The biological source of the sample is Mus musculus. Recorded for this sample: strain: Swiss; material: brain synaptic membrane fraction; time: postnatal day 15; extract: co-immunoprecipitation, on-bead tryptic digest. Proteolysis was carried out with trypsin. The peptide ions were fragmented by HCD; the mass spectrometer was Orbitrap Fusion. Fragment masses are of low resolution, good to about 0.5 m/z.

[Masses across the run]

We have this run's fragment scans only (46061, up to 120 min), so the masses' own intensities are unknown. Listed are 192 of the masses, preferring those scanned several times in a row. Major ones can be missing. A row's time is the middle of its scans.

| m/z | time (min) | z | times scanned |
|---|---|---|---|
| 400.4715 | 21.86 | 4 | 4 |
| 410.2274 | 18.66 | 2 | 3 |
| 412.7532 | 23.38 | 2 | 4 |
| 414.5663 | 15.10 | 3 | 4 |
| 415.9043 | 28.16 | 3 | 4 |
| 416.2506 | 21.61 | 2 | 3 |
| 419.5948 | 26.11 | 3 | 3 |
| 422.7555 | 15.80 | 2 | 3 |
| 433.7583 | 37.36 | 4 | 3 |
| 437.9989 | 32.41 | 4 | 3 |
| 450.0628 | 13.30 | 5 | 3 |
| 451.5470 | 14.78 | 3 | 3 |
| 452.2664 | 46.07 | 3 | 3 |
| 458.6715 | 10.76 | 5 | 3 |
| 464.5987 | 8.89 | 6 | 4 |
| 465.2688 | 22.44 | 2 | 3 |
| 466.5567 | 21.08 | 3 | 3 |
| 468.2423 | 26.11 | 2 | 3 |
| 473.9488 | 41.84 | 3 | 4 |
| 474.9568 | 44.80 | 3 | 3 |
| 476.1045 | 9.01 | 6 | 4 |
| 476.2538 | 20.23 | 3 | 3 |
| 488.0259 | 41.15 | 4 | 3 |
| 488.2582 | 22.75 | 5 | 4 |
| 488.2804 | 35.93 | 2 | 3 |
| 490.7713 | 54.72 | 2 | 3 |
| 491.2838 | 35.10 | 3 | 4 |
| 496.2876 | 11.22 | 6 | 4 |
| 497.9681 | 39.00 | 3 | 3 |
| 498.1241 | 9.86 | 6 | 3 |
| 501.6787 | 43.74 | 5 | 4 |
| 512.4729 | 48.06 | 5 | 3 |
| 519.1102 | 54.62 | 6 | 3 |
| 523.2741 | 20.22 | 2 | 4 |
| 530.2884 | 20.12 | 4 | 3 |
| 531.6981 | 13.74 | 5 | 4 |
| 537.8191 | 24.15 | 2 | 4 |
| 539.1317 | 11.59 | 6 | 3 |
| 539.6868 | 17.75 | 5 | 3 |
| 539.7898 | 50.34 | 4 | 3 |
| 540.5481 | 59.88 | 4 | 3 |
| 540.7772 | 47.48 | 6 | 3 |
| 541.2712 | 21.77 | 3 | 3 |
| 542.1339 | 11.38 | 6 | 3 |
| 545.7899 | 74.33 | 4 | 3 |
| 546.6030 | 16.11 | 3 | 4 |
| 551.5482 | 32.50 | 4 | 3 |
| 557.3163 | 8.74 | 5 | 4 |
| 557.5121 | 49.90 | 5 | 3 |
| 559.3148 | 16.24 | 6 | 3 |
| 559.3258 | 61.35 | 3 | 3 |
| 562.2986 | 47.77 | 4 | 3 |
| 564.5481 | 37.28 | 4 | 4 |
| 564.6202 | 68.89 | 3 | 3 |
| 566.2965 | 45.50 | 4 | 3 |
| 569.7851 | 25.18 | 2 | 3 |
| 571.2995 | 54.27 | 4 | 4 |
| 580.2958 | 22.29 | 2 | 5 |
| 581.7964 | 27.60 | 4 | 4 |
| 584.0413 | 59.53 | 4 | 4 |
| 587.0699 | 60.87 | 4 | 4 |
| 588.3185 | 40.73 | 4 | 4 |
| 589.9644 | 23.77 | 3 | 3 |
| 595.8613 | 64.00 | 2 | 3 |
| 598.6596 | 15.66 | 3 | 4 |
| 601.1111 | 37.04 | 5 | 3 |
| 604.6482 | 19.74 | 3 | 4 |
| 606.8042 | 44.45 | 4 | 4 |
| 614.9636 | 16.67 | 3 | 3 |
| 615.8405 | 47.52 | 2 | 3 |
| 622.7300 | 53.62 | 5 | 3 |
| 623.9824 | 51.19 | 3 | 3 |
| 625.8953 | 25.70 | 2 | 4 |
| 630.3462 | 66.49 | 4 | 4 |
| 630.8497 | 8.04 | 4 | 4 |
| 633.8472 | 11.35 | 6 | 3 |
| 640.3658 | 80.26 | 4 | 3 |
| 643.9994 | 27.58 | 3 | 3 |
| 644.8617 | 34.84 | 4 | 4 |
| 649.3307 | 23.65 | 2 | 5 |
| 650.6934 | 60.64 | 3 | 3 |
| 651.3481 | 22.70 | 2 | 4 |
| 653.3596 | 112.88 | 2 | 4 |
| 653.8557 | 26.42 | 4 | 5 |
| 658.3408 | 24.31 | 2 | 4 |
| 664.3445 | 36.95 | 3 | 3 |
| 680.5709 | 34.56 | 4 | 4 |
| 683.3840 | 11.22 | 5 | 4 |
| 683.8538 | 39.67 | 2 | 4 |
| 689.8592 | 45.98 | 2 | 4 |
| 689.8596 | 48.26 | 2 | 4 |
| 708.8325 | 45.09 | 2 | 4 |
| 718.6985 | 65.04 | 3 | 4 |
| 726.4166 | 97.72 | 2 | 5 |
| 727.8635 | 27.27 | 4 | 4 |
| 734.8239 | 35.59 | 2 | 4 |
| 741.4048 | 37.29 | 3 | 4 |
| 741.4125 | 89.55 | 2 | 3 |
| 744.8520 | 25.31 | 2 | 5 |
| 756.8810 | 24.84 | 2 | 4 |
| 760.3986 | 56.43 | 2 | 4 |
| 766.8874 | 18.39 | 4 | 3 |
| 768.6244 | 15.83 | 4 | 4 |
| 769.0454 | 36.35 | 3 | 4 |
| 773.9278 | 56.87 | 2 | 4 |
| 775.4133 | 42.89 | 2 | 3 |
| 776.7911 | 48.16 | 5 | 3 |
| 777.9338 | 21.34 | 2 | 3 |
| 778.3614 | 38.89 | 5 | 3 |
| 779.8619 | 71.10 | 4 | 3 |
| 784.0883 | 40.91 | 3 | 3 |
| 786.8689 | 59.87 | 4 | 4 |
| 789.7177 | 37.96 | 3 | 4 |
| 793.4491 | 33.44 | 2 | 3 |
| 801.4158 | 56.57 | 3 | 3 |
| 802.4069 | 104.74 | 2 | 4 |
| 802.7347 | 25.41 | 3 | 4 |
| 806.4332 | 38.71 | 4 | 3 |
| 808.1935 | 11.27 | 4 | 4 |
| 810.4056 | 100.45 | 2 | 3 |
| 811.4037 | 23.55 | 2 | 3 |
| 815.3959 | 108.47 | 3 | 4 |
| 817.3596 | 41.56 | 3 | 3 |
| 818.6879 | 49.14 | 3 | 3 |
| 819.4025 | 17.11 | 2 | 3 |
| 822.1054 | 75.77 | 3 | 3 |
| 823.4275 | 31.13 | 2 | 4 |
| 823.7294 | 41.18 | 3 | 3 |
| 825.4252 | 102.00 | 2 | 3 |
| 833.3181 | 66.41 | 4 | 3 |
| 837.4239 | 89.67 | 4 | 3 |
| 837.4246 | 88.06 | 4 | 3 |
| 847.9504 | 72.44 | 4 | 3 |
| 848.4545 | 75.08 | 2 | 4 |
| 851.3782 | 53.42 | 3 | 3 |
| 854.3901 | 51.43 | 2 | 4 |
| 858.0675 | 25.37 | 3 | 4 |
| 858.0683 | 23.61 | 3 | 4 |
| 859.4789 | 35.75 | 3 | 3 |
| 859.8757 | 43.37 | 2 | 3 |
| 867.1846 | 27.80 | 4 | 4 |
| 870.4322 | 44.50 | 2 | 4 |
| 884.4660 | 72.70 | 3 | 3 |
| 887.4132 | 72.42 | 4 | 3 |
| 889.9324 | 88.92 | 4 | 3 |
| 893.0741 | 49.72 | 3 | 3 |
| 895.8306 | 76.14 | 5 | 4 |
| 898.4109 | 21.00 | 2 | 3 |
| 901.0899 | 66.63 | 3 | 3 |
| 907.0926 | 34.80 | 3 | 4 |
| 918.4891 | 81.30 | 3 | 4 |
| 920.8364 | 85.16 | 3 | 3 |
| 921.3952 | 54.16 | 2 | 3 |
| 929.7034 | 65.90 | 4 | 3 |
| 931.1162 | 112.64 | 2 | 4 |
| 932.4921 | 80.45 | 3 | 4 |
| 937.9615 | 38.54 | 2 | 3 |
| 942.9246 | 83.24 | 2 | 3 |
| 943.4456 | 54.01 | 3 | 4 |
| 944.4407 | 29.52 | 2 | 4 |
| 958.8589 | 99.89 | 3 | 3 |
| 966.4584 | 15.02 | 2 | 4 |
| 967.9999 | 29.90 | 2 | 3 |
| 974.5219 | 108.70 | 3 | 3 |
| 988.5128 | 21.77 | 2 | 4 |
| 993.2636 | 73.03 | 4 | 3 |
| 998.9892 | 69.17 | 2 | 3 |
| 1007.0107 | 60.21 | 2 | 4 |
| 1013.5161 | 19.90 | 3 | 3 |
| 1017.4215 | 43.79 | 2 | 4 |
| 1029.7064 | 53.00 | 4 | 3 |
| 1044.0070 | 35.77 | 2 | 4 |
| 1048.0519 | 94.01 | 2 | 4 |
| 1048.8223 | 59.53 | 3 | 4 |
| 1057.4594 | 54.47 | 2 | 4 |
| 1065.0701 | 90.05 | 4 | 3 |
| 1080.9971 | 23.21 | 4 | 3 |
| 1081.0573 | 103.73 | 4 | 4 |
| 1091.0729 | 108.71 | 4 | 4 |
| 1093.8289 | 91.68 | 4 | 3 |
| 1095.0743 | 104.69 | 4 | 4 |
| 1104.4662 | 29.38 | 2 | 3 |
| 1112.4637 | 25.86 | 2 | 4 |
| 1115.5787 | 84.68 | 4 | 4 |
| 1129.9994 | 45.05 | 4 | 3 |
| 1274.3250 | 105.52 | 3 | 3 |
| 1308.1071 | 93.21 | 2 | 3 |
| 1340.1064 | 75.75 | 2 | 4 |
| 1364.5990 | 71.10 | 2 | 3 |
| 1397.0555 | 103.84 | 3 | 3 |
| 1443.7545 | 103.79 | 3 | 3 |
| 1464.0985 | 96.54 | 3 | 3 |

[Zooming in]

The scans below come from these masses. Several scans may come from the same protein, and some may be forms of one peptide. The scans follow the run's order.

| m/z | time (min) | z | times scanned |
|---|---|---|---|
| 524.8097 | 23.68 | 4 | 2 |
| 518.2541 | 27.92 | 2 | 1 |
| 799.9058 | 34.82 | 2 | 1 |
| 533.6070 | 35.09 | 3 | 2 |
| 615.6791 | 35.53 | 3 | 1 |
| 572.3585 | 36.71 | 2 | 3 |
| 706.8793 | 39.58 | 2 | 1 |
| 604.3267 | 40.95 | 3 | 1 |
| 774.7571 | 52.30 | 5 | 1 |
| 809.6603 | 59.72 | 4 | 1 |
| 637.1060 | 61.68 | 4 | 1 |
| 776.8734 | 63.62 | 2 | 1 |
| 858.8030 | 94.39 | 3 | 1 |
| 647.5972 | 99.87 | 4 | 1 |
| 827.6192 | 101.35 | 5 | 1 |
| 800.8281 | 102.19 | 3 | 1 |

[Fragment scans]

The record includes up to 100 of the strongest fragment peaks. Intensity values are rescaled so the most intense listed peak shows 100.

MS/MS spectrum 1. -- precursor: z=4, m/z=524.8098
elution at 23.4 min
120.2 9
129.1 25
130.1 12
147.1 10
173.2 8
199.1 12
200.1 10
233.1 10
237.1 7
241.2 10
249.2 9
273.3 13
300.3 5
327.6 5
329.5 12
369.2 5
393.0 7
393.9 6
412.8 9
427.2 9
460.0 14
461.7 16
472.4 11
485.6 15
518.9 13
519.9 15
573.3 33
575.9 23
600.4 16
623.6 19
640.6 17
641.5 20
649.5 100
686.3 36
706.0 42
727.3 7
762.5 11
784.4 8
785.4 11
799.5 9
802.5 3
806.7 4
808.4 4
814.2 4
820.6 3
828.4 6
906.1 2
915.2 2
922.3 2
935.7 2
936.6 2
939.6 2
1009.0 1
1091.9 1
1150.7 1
Ion assignments:
  147.1 y1 +K
  600.4 y5
  785.4 y7 +GK
  461.7 y8(2+) +H
  518.9 y9(2+) +N
  1150.7 y10 +N
  575.9 y10(2+)
  649.5 y11(2+) +F
  706.0 y12(2+) +I
  762.5 y13(2+) +L
  573.3 b5
  686.3 b6 +L
  799.5 b7 +I
  129.1 y1-18
  233.1 a2
Assignment: M(ox)IKAILIFNNHGKPRLSK, confident, 99%

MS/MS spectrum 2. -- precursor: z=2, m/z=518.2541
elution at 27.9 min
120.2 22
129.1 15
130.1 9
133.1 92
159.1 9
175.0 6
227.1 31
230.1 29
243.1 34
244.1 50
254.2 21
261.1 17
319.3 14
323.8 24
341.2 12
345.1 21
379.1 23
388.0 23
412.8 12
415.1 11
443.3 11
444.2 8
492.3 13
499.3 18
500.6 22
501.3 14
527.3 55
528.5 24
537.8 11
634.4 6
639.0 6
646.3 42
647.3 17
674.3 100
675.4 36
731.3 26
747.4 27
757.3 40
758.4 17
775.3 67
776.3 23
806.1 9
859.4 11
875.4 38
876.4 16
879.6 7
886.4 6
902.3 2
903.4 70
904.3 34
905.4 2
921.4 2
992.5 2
Ion assignments:
  133.1 y1 +N
  261.1 y2 +Q
  879.6 y7
  254.2 b2 +RP
  341.2 b3 +S
  527.3 b4 +W
  674.3 b5 +F
  775.3 b6 +T
  903.4 b7 +Q
  243.1 y2-18
  244.1 y2-17
  345.1 y3-17
  492.3 y4-17
  757.3 b6-18
  886.4 b7-17
  129.1 a1
  499.3 a4
  747.4 a6
  120.2 F immonium
  159.1 W immonium
  528.5 b4 iso1
  675.4 b5 iso1
  776.3 b6 iso1
  904.3 b7 iso1
Assignment: RPSWFTQN, confident, 99%

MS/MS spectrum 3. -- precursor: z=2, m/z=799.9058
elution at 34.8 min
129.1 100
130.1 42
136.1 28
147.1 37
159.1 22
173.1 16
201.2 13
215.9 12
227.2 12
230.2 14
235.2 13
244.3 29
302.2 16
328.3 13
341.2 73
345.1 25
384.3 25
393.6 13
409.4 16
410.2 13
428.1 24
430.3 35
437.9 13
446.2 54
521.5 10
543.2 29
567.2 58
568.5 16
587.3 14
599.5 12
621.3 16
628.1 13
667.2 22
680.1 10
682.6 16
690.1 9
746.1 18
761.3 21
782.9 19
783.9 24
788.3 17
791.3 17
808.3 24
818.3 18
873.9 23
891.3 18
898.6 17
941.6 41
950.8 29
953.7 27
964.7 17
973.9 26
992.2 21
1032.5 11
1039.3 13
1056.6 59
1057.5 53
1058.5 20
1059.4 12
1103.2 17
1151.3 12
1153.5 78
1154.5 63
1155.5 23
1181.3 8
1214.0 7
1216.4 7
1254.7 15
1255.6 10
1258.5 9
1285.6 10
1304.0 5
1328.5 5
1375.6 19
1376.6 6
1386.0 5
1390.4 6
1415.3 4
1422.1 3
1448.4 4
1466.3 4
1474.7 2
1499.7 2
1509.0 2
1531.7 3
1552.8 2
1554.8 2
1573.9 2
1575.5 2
Ion assignments:
  147.1 y1 +K
  244.3 y2 +P
  341.2 y3 +P
  567.2 y5 +PE
  941.6 y9
  1056.6 y10 +D
  1153.5 y11 +P
  1254.7 y12 +T
  628.1 y12(2+)
  345.1 b3 +TDK
  446.2 b4 +T
  543.2 b5 +P
  1032.5 b10
  1258.5 b12 +PE
  129.1 y1-18
  227.2 y2-17
  328.3 b3-17
  428.1 b4-18
  1154.5 y11 iso1
  1255.6 y12 iso1
Assignment: TDKTPDGFAVPEPPK, confident, 99%

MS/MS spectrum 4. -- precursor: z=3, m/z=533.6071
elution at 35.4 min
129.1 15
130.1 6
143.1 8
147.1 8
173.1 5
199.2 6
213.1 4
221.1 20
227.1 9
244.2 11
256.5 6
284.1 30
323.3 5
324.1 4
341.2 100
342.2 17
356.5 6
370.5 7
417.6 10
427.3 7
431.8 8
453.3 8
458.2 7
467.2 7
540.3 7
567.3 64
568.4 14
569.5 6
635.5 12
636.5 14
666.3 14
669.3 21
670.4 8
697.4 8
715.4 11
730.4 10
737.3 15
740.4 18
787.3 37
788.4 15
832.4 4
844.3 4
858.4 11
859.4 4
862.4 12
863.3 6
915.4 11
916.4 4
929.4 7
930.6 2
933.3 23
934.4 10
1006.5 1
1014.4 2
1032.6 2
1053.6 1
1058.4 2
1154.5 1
The same neutral mass as scan 3, at another charge. Recurring here: that scan's b10, y1, y2, y3 and y5.
Ion assignments:
  147.1 y1 +K
  244.2 y2 +P
  341.2 y3 +P
  567.3 y5 +PE
  284.1 y5(2+)
  666.3 y6 +V
  737.3 y7 +A
  173.1 b3(2+) +TDK
  715.4 b7
  862.4 b8 +F
  431.8 b8(2+)
  933.3 b9 +A
  467.2 b9(2+)
  1032.6 b10 +V
  129.1 y1-18
  227.1 y2-17
  323.3 y3-18
  453.3 y4-17
  740.4 y14-18(2+)
  697.4 b7-18
  844.3 b8-18
  915.4 b9-18
  458.2 b9-18(2+)
  1014.4 b10-18
  669.3 b13-18(2+)
  568.4 y5 iso1
  863.3 b8 iso1
  916.4 b9-18 iso1
  934.4 b9 iso1
Assignment: TDKTPDGFAVPEPPK, confident, 99%

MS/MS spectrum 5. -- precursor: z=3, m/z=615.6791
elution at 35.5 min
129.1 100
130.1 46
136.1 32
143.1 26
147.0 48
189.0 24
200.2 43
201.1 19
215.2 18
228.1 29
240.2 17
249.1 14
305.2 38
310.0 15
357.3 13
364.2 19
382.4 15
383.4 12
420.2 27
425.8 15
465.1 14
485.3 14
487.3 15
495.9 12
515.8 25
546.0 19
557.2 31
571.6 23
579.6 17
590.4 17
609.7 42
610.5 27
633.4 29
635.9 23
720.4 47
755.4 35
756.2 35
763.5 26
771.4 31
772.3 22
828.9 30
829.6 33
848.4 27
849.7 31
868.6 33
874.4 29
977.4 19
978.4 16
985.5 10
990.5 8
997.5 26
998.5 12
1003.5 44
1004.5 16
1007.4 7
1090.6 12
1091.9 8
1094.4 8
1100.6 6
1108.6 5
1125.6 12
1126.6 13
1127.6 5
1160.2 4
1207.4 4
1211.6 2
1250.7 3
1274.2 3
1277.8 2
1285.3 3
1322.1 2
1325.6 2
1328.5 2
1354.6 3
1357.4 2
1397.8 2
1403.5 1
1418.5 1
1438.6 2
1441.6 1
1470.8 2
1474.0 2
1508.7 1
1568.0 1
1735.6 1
Ion assignments:
  147.0 y1 +K
  305.2 y3 +GT
  420.2 y4 +D
  557.2 y5 +H
  720.4 y6 +Y
  848.4 y7 +K
  977.4 y8 +E
  1090.6 y9 +L
  546.0 y9(2+)
  364.2 y9(3+)
  828.9 y14(2+)
  189.0 b2 +ST
  755.4 b7
  868.6 b8 +L
  997.5 b9 +E
  1125.6 b10 +K
  849.7 b15(2+)
  129.1 y1-18
  763.5 y13-18(2+)
  425.8 b8-18(2+)
  1108.6 b10-17
  635.9 b11-18(2+)
  1397.8 a12
  609.7 p-18(3+)
  136.1 Y immonium
  998.5 b9 iso1
Assignment: STLARLILEKYHDGTK, confident, 99%

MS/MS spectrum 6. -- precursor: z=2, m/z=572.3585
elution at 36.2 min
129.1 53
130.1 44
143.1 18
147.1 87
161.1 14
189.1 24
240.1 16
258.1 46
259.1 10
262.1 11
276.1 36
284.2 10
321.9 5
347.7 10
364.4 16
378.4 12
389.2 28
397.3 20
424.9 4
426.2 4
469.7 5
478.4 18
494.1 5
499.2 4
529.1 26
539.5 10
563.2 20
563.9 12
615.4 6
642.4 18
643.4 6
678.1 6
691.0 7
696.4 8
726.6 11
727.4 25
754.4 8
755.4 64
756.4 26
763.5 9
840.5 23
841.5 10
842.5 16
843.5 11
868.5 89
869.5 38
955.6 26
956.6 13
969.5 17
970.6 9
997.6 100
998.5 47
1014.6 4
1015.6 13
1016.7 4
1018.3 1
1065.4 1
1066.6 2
Relative to scan 5, the neutral mass is about 701.31 Da lighter. Recurring here: scan 5's b2, b7, b8, b9 and y1. Shifted by that mass, divided by the ion's charge: scan 5's b15(2+) to 499.2 (b9(2+) here), y8 to 276.1 (y2 here), y9 to 389.2 (y3 here), y14(2+) to 478.4 (y8(2+) here).
Ion assignments:
  147.1 y1 +K
  276.1 y2 +E
  389.2 y3 +L
  615.4 y5 +LI
  842.5 y7 +AR
  955.6 y8 +L
  478.4 y8(2+)
  189.1 b2 +ST
  642.4 b6
  321.9 b6(2+)
  755.4 b7 +I
  378.4 b7(2+)
  868.5 b8 +L
  997.6 b9 +E
  499.2 b9(2+)
  129.1 y1-18
  258.1 y2-18
  754.4 y6-17
  284.2 b3-18
  161.1 a2
  727.4 a7
  840.5 a8
  969.5 a9
  529.1 y9(2+) or b5
  563.2 p-18(2+)
  643.4 b6 iso1
  756.4 b7 iso1
  843.5 y7 iso1
  869.5 b8 iso1
  956.6 y8 iso1
  998.5 b9 iso1
Assignment: STLARLILEK, confident, 99%

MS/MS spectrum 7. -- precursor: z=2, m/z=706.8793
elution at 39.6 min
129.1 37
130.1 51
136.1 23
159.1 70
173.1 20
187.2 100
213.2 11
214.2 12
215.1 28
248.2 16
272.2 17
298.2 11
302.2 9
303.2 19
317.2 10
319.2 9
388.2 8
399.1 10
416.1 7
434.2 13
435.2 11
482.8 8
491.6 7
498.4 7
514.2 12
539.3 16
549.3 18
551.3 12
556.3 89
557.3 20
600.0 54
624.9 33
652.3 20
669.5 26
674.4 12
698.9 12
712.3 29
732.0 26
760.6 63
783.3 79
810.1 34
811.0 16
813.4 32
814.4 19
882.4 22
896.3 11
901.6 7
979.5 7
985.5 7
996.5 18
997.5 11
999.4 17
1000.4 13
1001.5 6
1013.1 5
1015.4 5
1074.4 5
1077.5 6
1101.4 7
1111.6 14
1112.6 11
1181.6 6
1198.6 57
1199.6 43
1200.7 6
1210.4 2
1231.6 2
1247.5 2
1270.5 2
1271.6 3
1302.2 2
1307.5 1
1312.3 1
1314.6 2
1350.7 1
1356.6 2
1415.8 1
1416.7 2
Ion assignments:
  556.3 y5
  669.5 y6 +L
  783.3 y7 +N
  882.4 y8 +V
  996.5 y9 +N
  1111.6 y10 +D
  1198.6 y11 +S
  600.0 y11(2+)
  215.1 b2 +TL
  302.2 b3 +S
  539.3 y5-17
  652.3 y6-17
  979.5 y9-17
  1181.6 y11-17
  399.1 b4-18
  514.2 b5-17
  187.2 a2
  557.3 y5 iso1
  997.5 y9 iso1
  1112.6 y10 iso1
  1199.6 y11 iso1
Assignment: TLSDNVNLPQGVR, confident, 99%

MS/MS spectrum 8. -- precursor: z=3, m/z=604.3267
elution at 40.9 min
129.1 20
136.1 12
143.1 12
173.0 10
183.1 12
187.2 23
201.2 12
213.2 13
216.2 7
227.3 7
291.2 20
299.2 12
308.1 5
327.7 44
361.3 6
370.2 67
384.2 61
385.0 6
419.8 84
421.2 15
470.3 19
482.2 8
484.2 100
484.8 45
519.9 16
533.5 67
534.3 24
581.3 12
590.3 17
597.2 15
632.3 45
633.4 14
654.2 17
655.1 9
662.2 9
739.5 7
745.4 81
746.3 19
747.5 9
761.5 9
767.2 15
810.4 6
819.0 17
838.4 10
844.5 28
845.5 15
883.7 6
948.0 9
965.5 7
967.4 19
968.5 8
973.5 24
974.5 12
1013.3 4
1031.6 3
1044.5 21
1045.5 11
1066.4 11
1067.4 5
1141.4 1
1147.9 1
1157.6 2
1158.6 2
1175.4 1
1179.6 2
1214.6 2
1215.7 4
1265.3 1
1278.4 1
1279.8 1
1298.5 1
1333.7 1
Ion assignments:
  291.2 y3 +GSK
  632.3 y6 +VLE
  745.4 y7 +L
  844.5 y8 +V
  973.5 y9 +E
  1044.5 y10 +A
  1157.6 y11 +L
  1214.6 y12 +G
  173.0 b3(2+) +SRT
  482.2 b4 +H
  597.2 b5 +D
  299.2 b5(2+)
  654.2 b6 +G
  327.7 b6(2+)
  767.2 b7 +L
  384.2 b7(2+)
  838.4 b8 +A
  419.8 b8(2+)
  967.4 b9 +E
  484.2 b9(2+)
  1066.4 b10 +V
  1179.6 b11 +L
  590.3 b11(2+)
  129.1 y1-18
  581.3 b11-18(2+)
  810.4 a8
  533.5 b10(2+) or y5
  633.4 y6 iso1
  655.1 b6 iso1
  746.3 y7 iso1
  845.5 y8 iso1
  968.5 b9 iso1
  974.5 y9 iso1
  1045.5 y10 iso1
  1067.4 b10 iso1
  1158.6 y11 iso1
Assignment: SRTHDGLAEVLVLEGSK, confident, 99%

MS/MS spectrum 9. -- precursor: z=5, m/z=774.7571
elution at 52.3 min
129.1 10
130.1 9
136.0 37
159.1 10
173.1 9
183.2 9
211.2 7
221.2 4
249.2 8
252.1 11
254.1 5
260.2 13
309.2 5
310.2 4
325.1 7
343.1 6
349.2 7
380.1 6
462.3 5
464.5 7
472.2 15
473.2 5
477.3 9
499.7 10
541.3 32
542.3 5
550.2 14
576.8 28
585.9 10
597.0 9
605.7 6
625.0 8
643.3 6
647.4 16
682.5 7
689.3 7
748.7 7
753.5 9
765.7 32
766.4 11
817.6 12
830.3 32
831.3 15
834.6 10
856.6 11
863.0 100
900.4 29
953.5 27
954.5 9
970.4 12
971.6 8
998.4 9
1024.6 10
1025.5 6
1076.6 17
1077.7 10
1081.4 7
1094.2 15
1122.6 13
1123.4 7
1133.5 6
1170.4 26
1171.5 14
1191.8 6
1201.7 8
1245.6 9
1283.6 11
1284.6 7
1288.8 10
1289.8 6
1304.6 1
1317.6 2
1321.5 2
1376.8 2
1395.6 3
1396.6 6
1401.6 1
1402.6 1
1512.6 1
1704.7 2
Ion assignments:
  765.7 y6
  953.5 y8 +TS
  477.3 y8(2+)
  1024.6 y9 +A
  1395.6 y12 +GQW
  1094.2 y20(2+)
  1122.6 y21(2+) +G
  1201.7 y23(2+) +SA
  863.0 y25(3+) +PS
  830.3 b7
  464.5 b8(2+) +P
  998.4 b9 +A
  499.7 b9(2+)
  550.2 b10(2+) +T
  1170.4 b11 +A
  585.9 b11(2+)
  1283.6 b12 +L
  129.1 y1-18
  472.2 y4-17
  254.1 b2-18
  1081.4 b10-18
  541.3 b10-18(2+)
  970.4 a9
  159.1 W immonium
  473.2 y4-17 iso1
  831.3 b7 iso1
  954.5 y8 iso1
  1025.5 y9 iso1
  1171.5 b11 iso1
  1284.6 b12 iso1
Assignment: DRWDEAGPATALPSSAGPGQGHEADGQWATSEFREGK as its M+1 isotope, fairly confident, 85% / none of these, doubtful, 15%

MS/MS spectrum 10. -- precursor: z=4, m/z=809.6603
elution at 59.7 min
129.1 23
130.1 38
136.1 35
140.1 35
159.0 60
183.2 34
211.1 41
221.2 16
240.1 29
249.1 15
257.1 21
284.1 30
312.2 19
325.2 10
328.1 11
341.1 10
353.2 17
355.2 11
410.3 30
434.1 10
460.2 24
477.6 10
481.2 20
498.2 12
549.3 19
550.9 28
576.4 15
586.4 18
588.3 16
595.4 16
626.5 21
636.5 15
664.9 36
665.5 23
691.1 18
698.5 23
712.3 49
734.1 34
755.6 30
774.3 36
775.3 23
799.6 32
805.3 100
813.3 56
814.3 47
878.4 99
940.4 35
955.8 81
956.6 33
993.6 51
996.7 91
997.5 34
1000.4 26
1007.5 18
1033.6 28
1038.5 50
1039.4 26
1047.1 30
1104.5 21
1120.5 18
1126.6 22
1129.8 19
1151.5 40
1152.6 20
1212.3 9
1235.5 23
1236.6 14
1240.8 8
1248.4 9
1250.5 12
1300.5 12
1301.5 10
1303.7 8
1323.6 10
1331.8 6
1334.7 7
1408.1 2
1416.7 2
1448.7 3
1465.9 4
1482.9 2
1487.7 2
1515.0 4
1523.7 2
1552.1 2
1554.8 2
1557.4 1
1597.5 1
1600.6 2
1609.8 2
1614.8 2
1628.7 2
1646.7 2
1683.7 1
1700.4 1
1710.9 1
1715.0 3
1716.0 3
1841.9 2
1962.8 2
Ion assignments:
  460.2 y4
  588.3 y5 +K
  774.3 y7 +GE
  1038.5 y9 +YT
  1151.5 y10 +L
  576.4 y10(2+)
  1250.5 y11 +V
  1482.9 y13 +TM
  1710.9 y15 +VE
  1212.3 y22(2+)
  1240.8 y23(2+) +G
  955.8 y27(3+)
  257.1 b2 +QQ
  498.2 b5 +IGA
  755.6 b7 +QE
  1465.9 y13-17
  240.1 b2-17
  353.2 b3-17
  481.2 b5-17
  1323.6 b13-17
  1033.6 b20-18(2+)
  129.1 y1-18 or b2(2+)
  136.1 Y immonium
  775.3 y7 iso1
  1039.4 y9 iso1
  1152.6 y10 iso1
Assignment: QQIGAQEGGPFRAPSVETMVLYTGEKPSEK as its M+1 isotope, confident, 99%

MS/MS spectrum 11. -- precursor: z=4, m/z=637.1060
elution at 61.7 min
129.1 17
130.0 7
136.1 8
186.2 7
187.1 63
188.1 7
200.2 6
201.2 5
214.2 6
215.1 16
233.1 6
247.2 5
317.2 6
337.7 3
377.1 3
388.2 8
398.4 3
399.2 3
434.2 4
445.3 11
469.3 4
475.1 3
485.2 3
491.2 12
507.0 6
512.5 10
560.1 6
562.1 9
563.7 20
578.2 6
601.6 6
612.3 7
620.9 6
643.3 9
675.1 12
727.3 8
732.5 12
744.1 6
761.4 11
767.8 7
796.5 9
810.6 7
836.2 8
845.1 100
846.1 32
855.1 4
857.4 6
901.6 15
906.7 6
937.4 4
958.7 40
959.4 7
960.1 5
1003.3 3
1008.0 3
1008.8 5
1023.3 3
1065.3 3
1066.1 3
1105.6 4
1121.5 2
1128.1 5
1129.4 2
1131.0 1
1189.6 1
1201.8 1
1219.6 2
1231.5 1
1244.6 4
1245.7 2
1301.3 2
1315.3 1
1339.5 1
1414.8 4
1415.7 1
Ion assignments:
  445.3 y4
  732.5 y13(2+)
  845.1 y15(2+) +PQ
  563.7 y15(3+)
  901.6 y16(2+) +L
  958.7 y17(2+) +N
  1008.0 y18(2+) +V
  215.1 b2 +TL
  744.1 b7
  857.4 b8 +L
  129.1 y1-18
  399.2 b4-18
  612.3 b6-18
  727.3 b7-17
  187.1 a2
  136.1 Y immonium
Assignment: TLSDNVNLPQGVRTIYTIDGLKK, confident, 99%

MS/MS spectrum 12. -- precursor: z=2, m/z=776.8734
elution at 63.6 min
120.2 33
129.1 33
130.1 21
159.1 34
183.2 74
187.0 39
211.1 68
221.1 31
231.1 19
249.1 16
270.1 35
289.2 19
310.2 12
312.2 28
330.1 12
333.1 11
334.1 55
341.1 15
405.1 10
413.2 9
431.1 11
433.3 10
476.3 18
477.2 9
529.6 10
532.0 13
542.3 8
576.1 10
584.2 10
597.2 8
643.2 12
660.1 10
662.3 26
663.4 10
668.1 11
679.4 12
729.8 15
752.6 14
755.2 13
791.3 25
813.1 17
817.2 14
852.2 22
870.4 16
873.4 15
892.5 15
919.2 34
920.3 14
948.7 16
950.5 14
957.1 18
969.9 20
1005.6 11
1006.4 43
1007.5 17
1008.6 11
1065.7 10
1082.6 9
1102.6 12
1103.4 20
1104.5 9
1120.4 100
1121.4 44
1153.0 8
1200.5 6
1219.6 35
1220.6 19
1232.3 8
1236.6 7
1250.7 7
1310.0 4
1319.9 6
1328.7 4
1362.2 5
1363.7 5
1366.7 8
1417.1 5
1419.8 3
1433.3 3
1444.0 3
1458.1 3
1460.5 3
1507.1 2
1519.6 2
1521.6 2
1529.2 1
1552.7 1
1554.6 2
Ion assignments:
  476.3 y4
  662.3 y5 +W
  791.3 y6 +E
  1006.4 y8 +SQ
  1120.4 y9 +N
  1219.6 y10 +V
  1366.7 y11 +F
  187.0 b2 +DA
  334.1 b3 +F
  433.3 b4 +V
  873.4 b8-18
  405.1 a4
  120.2 F immonium
  663.4 y5 iso1
  1007.5 y8 iso1
  1121.4 y9 iso1
  1220.6 y10 iso1
Assignment: DAFVNSQEWTLSR, confident, 99%

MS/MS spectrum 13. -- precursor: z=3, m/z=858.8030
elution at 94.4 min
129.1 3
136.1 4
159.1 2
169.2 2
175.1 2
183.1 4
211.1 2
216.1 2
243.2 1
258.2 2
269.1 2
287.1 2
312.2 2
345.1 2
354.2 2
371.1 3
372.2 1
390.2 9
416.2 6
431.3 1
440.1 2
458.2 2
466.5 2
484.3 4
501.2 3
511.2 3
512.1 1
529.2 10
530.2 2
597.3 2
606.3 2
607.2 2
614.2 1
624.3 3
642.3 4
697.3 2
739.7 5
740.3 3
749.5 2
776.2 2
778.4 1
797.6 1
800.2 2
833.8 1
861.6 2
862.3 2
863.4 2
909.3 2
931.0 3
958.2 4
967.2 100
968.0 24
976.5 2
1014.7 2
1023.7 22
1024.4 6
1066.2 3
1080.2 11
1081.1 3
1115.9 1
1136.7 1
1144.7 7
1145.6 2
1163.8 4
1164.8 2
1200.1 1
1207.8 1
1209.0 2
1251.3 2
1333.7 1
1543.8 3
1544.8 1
Ion assignments:
  390.2 y3 +KSR
  967.2 y16(2+)
  1023.7 y17(2+) +I
  1080.2 y18(2+) +L
  1144.7 y19(2+) +E
  416.2 b4
  529.2 b5 +L
  642.3 b6 +I
  958.2 y16-18(2+)
  1014.7 y17-18(2+)
  269.1 b3-18
  511.2 b5-18
  624.3 b6-18
  501.2 a5
  530.2 b5 iso1
Assignment: ASQELIPIEDFITPVRFLDKSR, confident, 99%

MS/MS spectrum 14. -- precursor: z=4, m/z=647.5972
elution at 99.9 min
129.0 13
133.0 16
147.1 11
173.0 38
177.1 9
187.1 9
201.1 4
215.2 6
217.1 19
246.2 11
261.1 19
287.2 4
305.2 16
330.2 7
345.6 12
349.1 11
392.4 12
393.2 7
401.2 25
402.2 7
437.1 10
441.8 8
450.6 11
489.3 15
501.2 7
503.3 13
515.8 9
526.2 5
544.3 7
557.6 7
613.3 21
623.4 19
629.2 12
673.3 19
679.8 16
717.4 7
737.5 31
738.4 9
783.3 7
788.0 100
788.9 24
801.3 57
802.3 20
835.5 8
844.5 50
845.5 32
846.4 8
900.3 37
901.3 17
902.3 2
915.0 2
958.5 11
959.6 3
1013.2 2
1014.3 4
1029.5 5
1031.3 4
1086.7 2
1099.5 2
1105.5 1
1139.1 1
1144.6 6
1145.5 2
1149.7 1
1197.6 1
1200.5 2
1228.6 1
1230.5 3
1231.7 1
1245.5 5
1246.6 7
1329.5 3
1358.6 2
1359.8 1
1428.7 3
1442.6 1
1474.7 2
Ion assignments:
  147.1 y1 +K
  246.2 y2 +V
  489.3 y5 +SGV
  717.4 y7 +LD
  1029.5 y10 +AIK
  515.8 y10(2+)
  1144.6 y11 +D
  1245.5 y12 +T
  623.4 y12(2+)
  679.8 y13(2+) +I
  737.5 y14(2+) +D
  788.0 y15(2+) +T
  844.5 y16(2+) +L
  173.0 b2 +TA
  544.3 b5 +HSF
  673.3 b6 +E
  801.3 b7 +Q
  401.2 b7(2+)
  900.3 b8 +V
  450.6 b8(2+)
  129.0 y1-18
  835.5 y16-18(2+)
  526.2 b5-18
  783.3 b7-18
  958.5 y9 or y18(2+)
  802.3 b7 iso1
  901.3 b8 iso1
  1145.5 y11 iso1
Assignment: TAHSFEQVLTDITDAIKLDSGVVK, confident, 99%

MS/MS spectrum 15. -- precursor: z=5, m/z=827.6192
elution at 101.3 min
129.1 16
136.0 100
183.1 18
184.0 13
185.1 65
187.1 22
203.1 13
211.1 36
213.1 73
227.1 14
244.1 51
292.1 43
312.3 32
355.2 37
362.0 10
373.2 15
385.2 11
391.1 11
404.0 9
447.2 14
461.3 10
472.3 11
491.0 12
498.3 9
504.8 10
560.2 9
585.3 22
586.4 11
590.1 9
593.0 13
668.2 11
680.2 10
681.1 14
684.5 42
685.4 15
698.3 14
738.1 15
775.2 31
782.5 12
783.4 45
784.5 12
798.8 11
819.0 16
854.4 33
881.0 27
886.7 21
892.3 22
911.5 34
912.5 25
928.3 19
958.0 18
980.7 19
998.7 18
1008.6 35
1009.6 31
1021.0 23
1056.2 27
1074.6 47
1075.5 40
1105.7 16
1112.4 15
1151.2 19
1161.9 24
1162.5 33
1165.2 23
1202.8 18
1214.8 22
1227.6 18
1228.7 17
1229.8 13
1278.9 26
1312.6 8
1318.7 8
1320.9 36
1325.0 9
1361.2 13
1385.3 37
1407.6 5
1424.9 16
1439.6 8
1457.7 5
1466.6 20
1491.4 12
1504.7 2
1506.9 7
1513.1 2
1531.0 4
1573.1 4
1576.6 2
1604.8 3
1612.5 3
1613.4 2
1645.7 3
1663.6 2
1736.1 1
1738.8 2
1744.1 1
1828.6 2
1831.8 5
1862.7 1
Ion assignments:
  244.1 y2 +PK
  373.2 y3 +E
  187.1 y3(2+)
  472.3 y4 +V
  585.3 y5 +L
  684.5 y6 +V
  783.4 y7 +V
  911.5 y8 +Q
  1074.6 y9 +Y
  1202.8 y10 +Q
  1278.9 y21(2+)
  213.1 b2 +VL
  312.3 b3 +V
  1008.6 b9
  504.8 b9(2+)
  1162.5 b19(2+)
  1320.9 b22(2+) +MAD
  1385.3 b23(2+) +Q
  1466.6 b24(2+) +Y
  1531.0 b25(2+) +Q
  1021.0 b25(3+)
  1612.5 b26(2+) +Y
  1151.2 b28(3+) +QV
  1831.8 b30(2+) +VL
  129.1 y1-18
  227.1 y2-17
  854.4 b8-17
  1457.7 b24-18(2+)
  185.1 a2
  136.0 Y immonium
  586.4 y5 iso1
  685.4 y6 iso1
  784.5 y7 iso1
  912.5 y8 iso1
  1075.5 y9 iso1
Assignment: VLVLDDTN(deam)HERERLDQLFEMADQYQYQVVLVEPK, tentative, 40% / VLVLDDTNHERERLDQLFEMADQYQYQVVLVEPK as its M+1 isotope, doubtful, 20% / VLVLDDTNHERERLDQLFEMADQ(deam)YQYQVVLVEPK, doubtful, 20% / VLVLDDTNHERERLDQ(deam)LFEMADQYQYQVVLVEPK, doubtful, 10% / none of these, doubtful, 10%

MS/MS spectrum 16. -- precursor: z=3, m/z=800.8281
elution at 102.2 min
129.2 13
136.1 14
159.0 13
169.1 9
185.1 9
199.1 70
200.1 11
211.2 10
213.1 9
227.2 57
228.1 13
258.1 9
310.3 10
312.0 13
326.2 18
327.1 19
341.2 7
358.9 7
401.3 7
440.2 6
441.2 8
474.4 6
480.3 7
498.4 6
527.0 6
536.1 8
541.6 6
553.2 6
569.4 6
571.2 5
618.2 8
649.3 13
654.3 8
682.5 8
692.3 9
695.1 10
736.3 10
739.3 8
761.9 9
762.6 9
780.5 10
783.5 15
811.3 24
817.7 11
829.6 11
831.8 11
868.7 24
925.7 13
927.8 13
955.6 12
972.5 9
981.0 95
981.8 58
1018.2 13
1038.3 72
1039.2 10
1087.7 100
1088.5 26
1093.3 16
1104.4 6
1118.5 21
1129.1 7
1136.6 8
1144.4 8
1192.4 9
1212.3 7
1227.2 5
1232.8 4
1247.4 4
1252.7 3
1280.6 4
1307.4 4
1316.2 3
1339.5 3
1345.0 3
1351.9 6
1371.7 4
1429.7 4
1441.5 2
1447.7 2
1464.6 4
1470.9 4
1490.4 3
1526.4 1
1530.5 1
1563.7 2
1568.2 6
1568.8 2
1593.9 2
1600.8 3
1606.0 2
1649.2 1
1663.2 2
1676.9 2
Ion assignments:
  401.3 y3 +RLL
  498.4 y4 +P
  569.4 y5 +A
  682.5 y6 +I
  811.3 y7 +E
  1252.7 y11
  761.9 y13(2+) +LR
  868.7 y15(2+) +TI
  981.0 y17(2+) +PQ
  1038.3 y18(2+) +N
  1087.7 y19(2+) +V
  1144.4 y20(2+) +I
  227.2 b2 +II
  326.2 b3 +V
  440.2 b4 +N
  480.3 y4-18
  199.1 a2
Assignment: IIVNPQTILRINTIEIAPRLL, confident, 99%

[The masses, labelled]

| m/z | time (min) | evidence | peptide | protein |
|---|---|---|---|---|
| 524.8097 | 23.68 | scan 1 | M(ox)IKAILIFNNHGKPRLSK | Ap3s1 |
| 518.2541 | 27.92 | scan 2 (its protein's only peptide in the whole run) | RPSWFTQN | Mrpl32 (rests on one peptide) |
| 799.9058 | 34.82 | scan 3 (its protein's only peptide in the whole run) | TDKTPDGFAVPEPPK | Ddx42 (rests on one peptide) |
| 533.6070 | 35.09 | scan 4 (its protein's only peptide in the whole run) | TDKTPDGFAVPEPPK | Ddx42 (rests on one peptide) |
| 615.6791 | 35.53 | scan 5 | STLARLILEKYHDGTK | Cnp |
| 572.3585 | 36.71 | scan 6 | STLARLILEK | Cnp |
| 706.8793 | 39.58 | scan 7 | TLSDNVNLPQGVR | Dclk1 |
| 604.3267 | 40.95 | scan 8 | SRTHDGLAEVLVLEGSK | Amer2 |
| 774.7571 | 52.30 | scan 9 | DRWDEAGPATALPSSAGPGQGHEADGQWATSEFREGK as its M+1 isotope | Dido1 |
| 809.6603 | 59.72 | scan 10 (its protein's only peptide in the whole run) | QQIGAQEGGPFRAPSVETMVLYTGEKPSEK as its M+1 isotope | Mrpl32 (rests on one peptide) |
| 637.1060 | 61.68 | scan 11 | TLSDNVNLPQGVRTIYTIDGLKK | Dclk1 |
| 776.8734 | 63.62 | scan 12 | DAFVNSQEWTLSR | Agap1 |
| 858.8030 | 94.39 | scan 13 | ASQELIPIEDFITPVRFLDKSR | Mrpl40 |
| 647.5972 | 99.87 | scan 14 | TAHSFEQVLTDITDAIKLDSGVVK | Dclk1 |
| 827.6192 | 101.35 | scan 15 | VLVLDDTN(deam)HERERLDQLFEMADQYQYQVVLVEPK (modification uncertain) | Cnp |
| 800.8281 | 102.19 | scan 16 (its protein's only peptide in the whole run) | IIVNPQTILRINTIEIAPRLL | Mrpl21 (rests on one peptide) |

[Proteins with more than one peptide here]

- Scans 2 and 10: 2 peptides of Large ribosomal subunit protein bL32m (Mrpl32, Q9DCI9). These scans cover residues 138-167 and 180-187 of its 187 residues.
- Scans 5, 6 and 15: 3 peptides of 2',3'-cyclic-nucleotide 3'-phosphodiesterase (Cnp, P16330). These scans cover residues 64-79 and 117-150 of its 420 residues.
- Scans 7, 11 and 14: 3 peptides of Serine/threonine-protein kinase DCLK1 (Dclk1, Q9JLM8). These scans cover residues 94-116 and 209-232 of its 756 residues.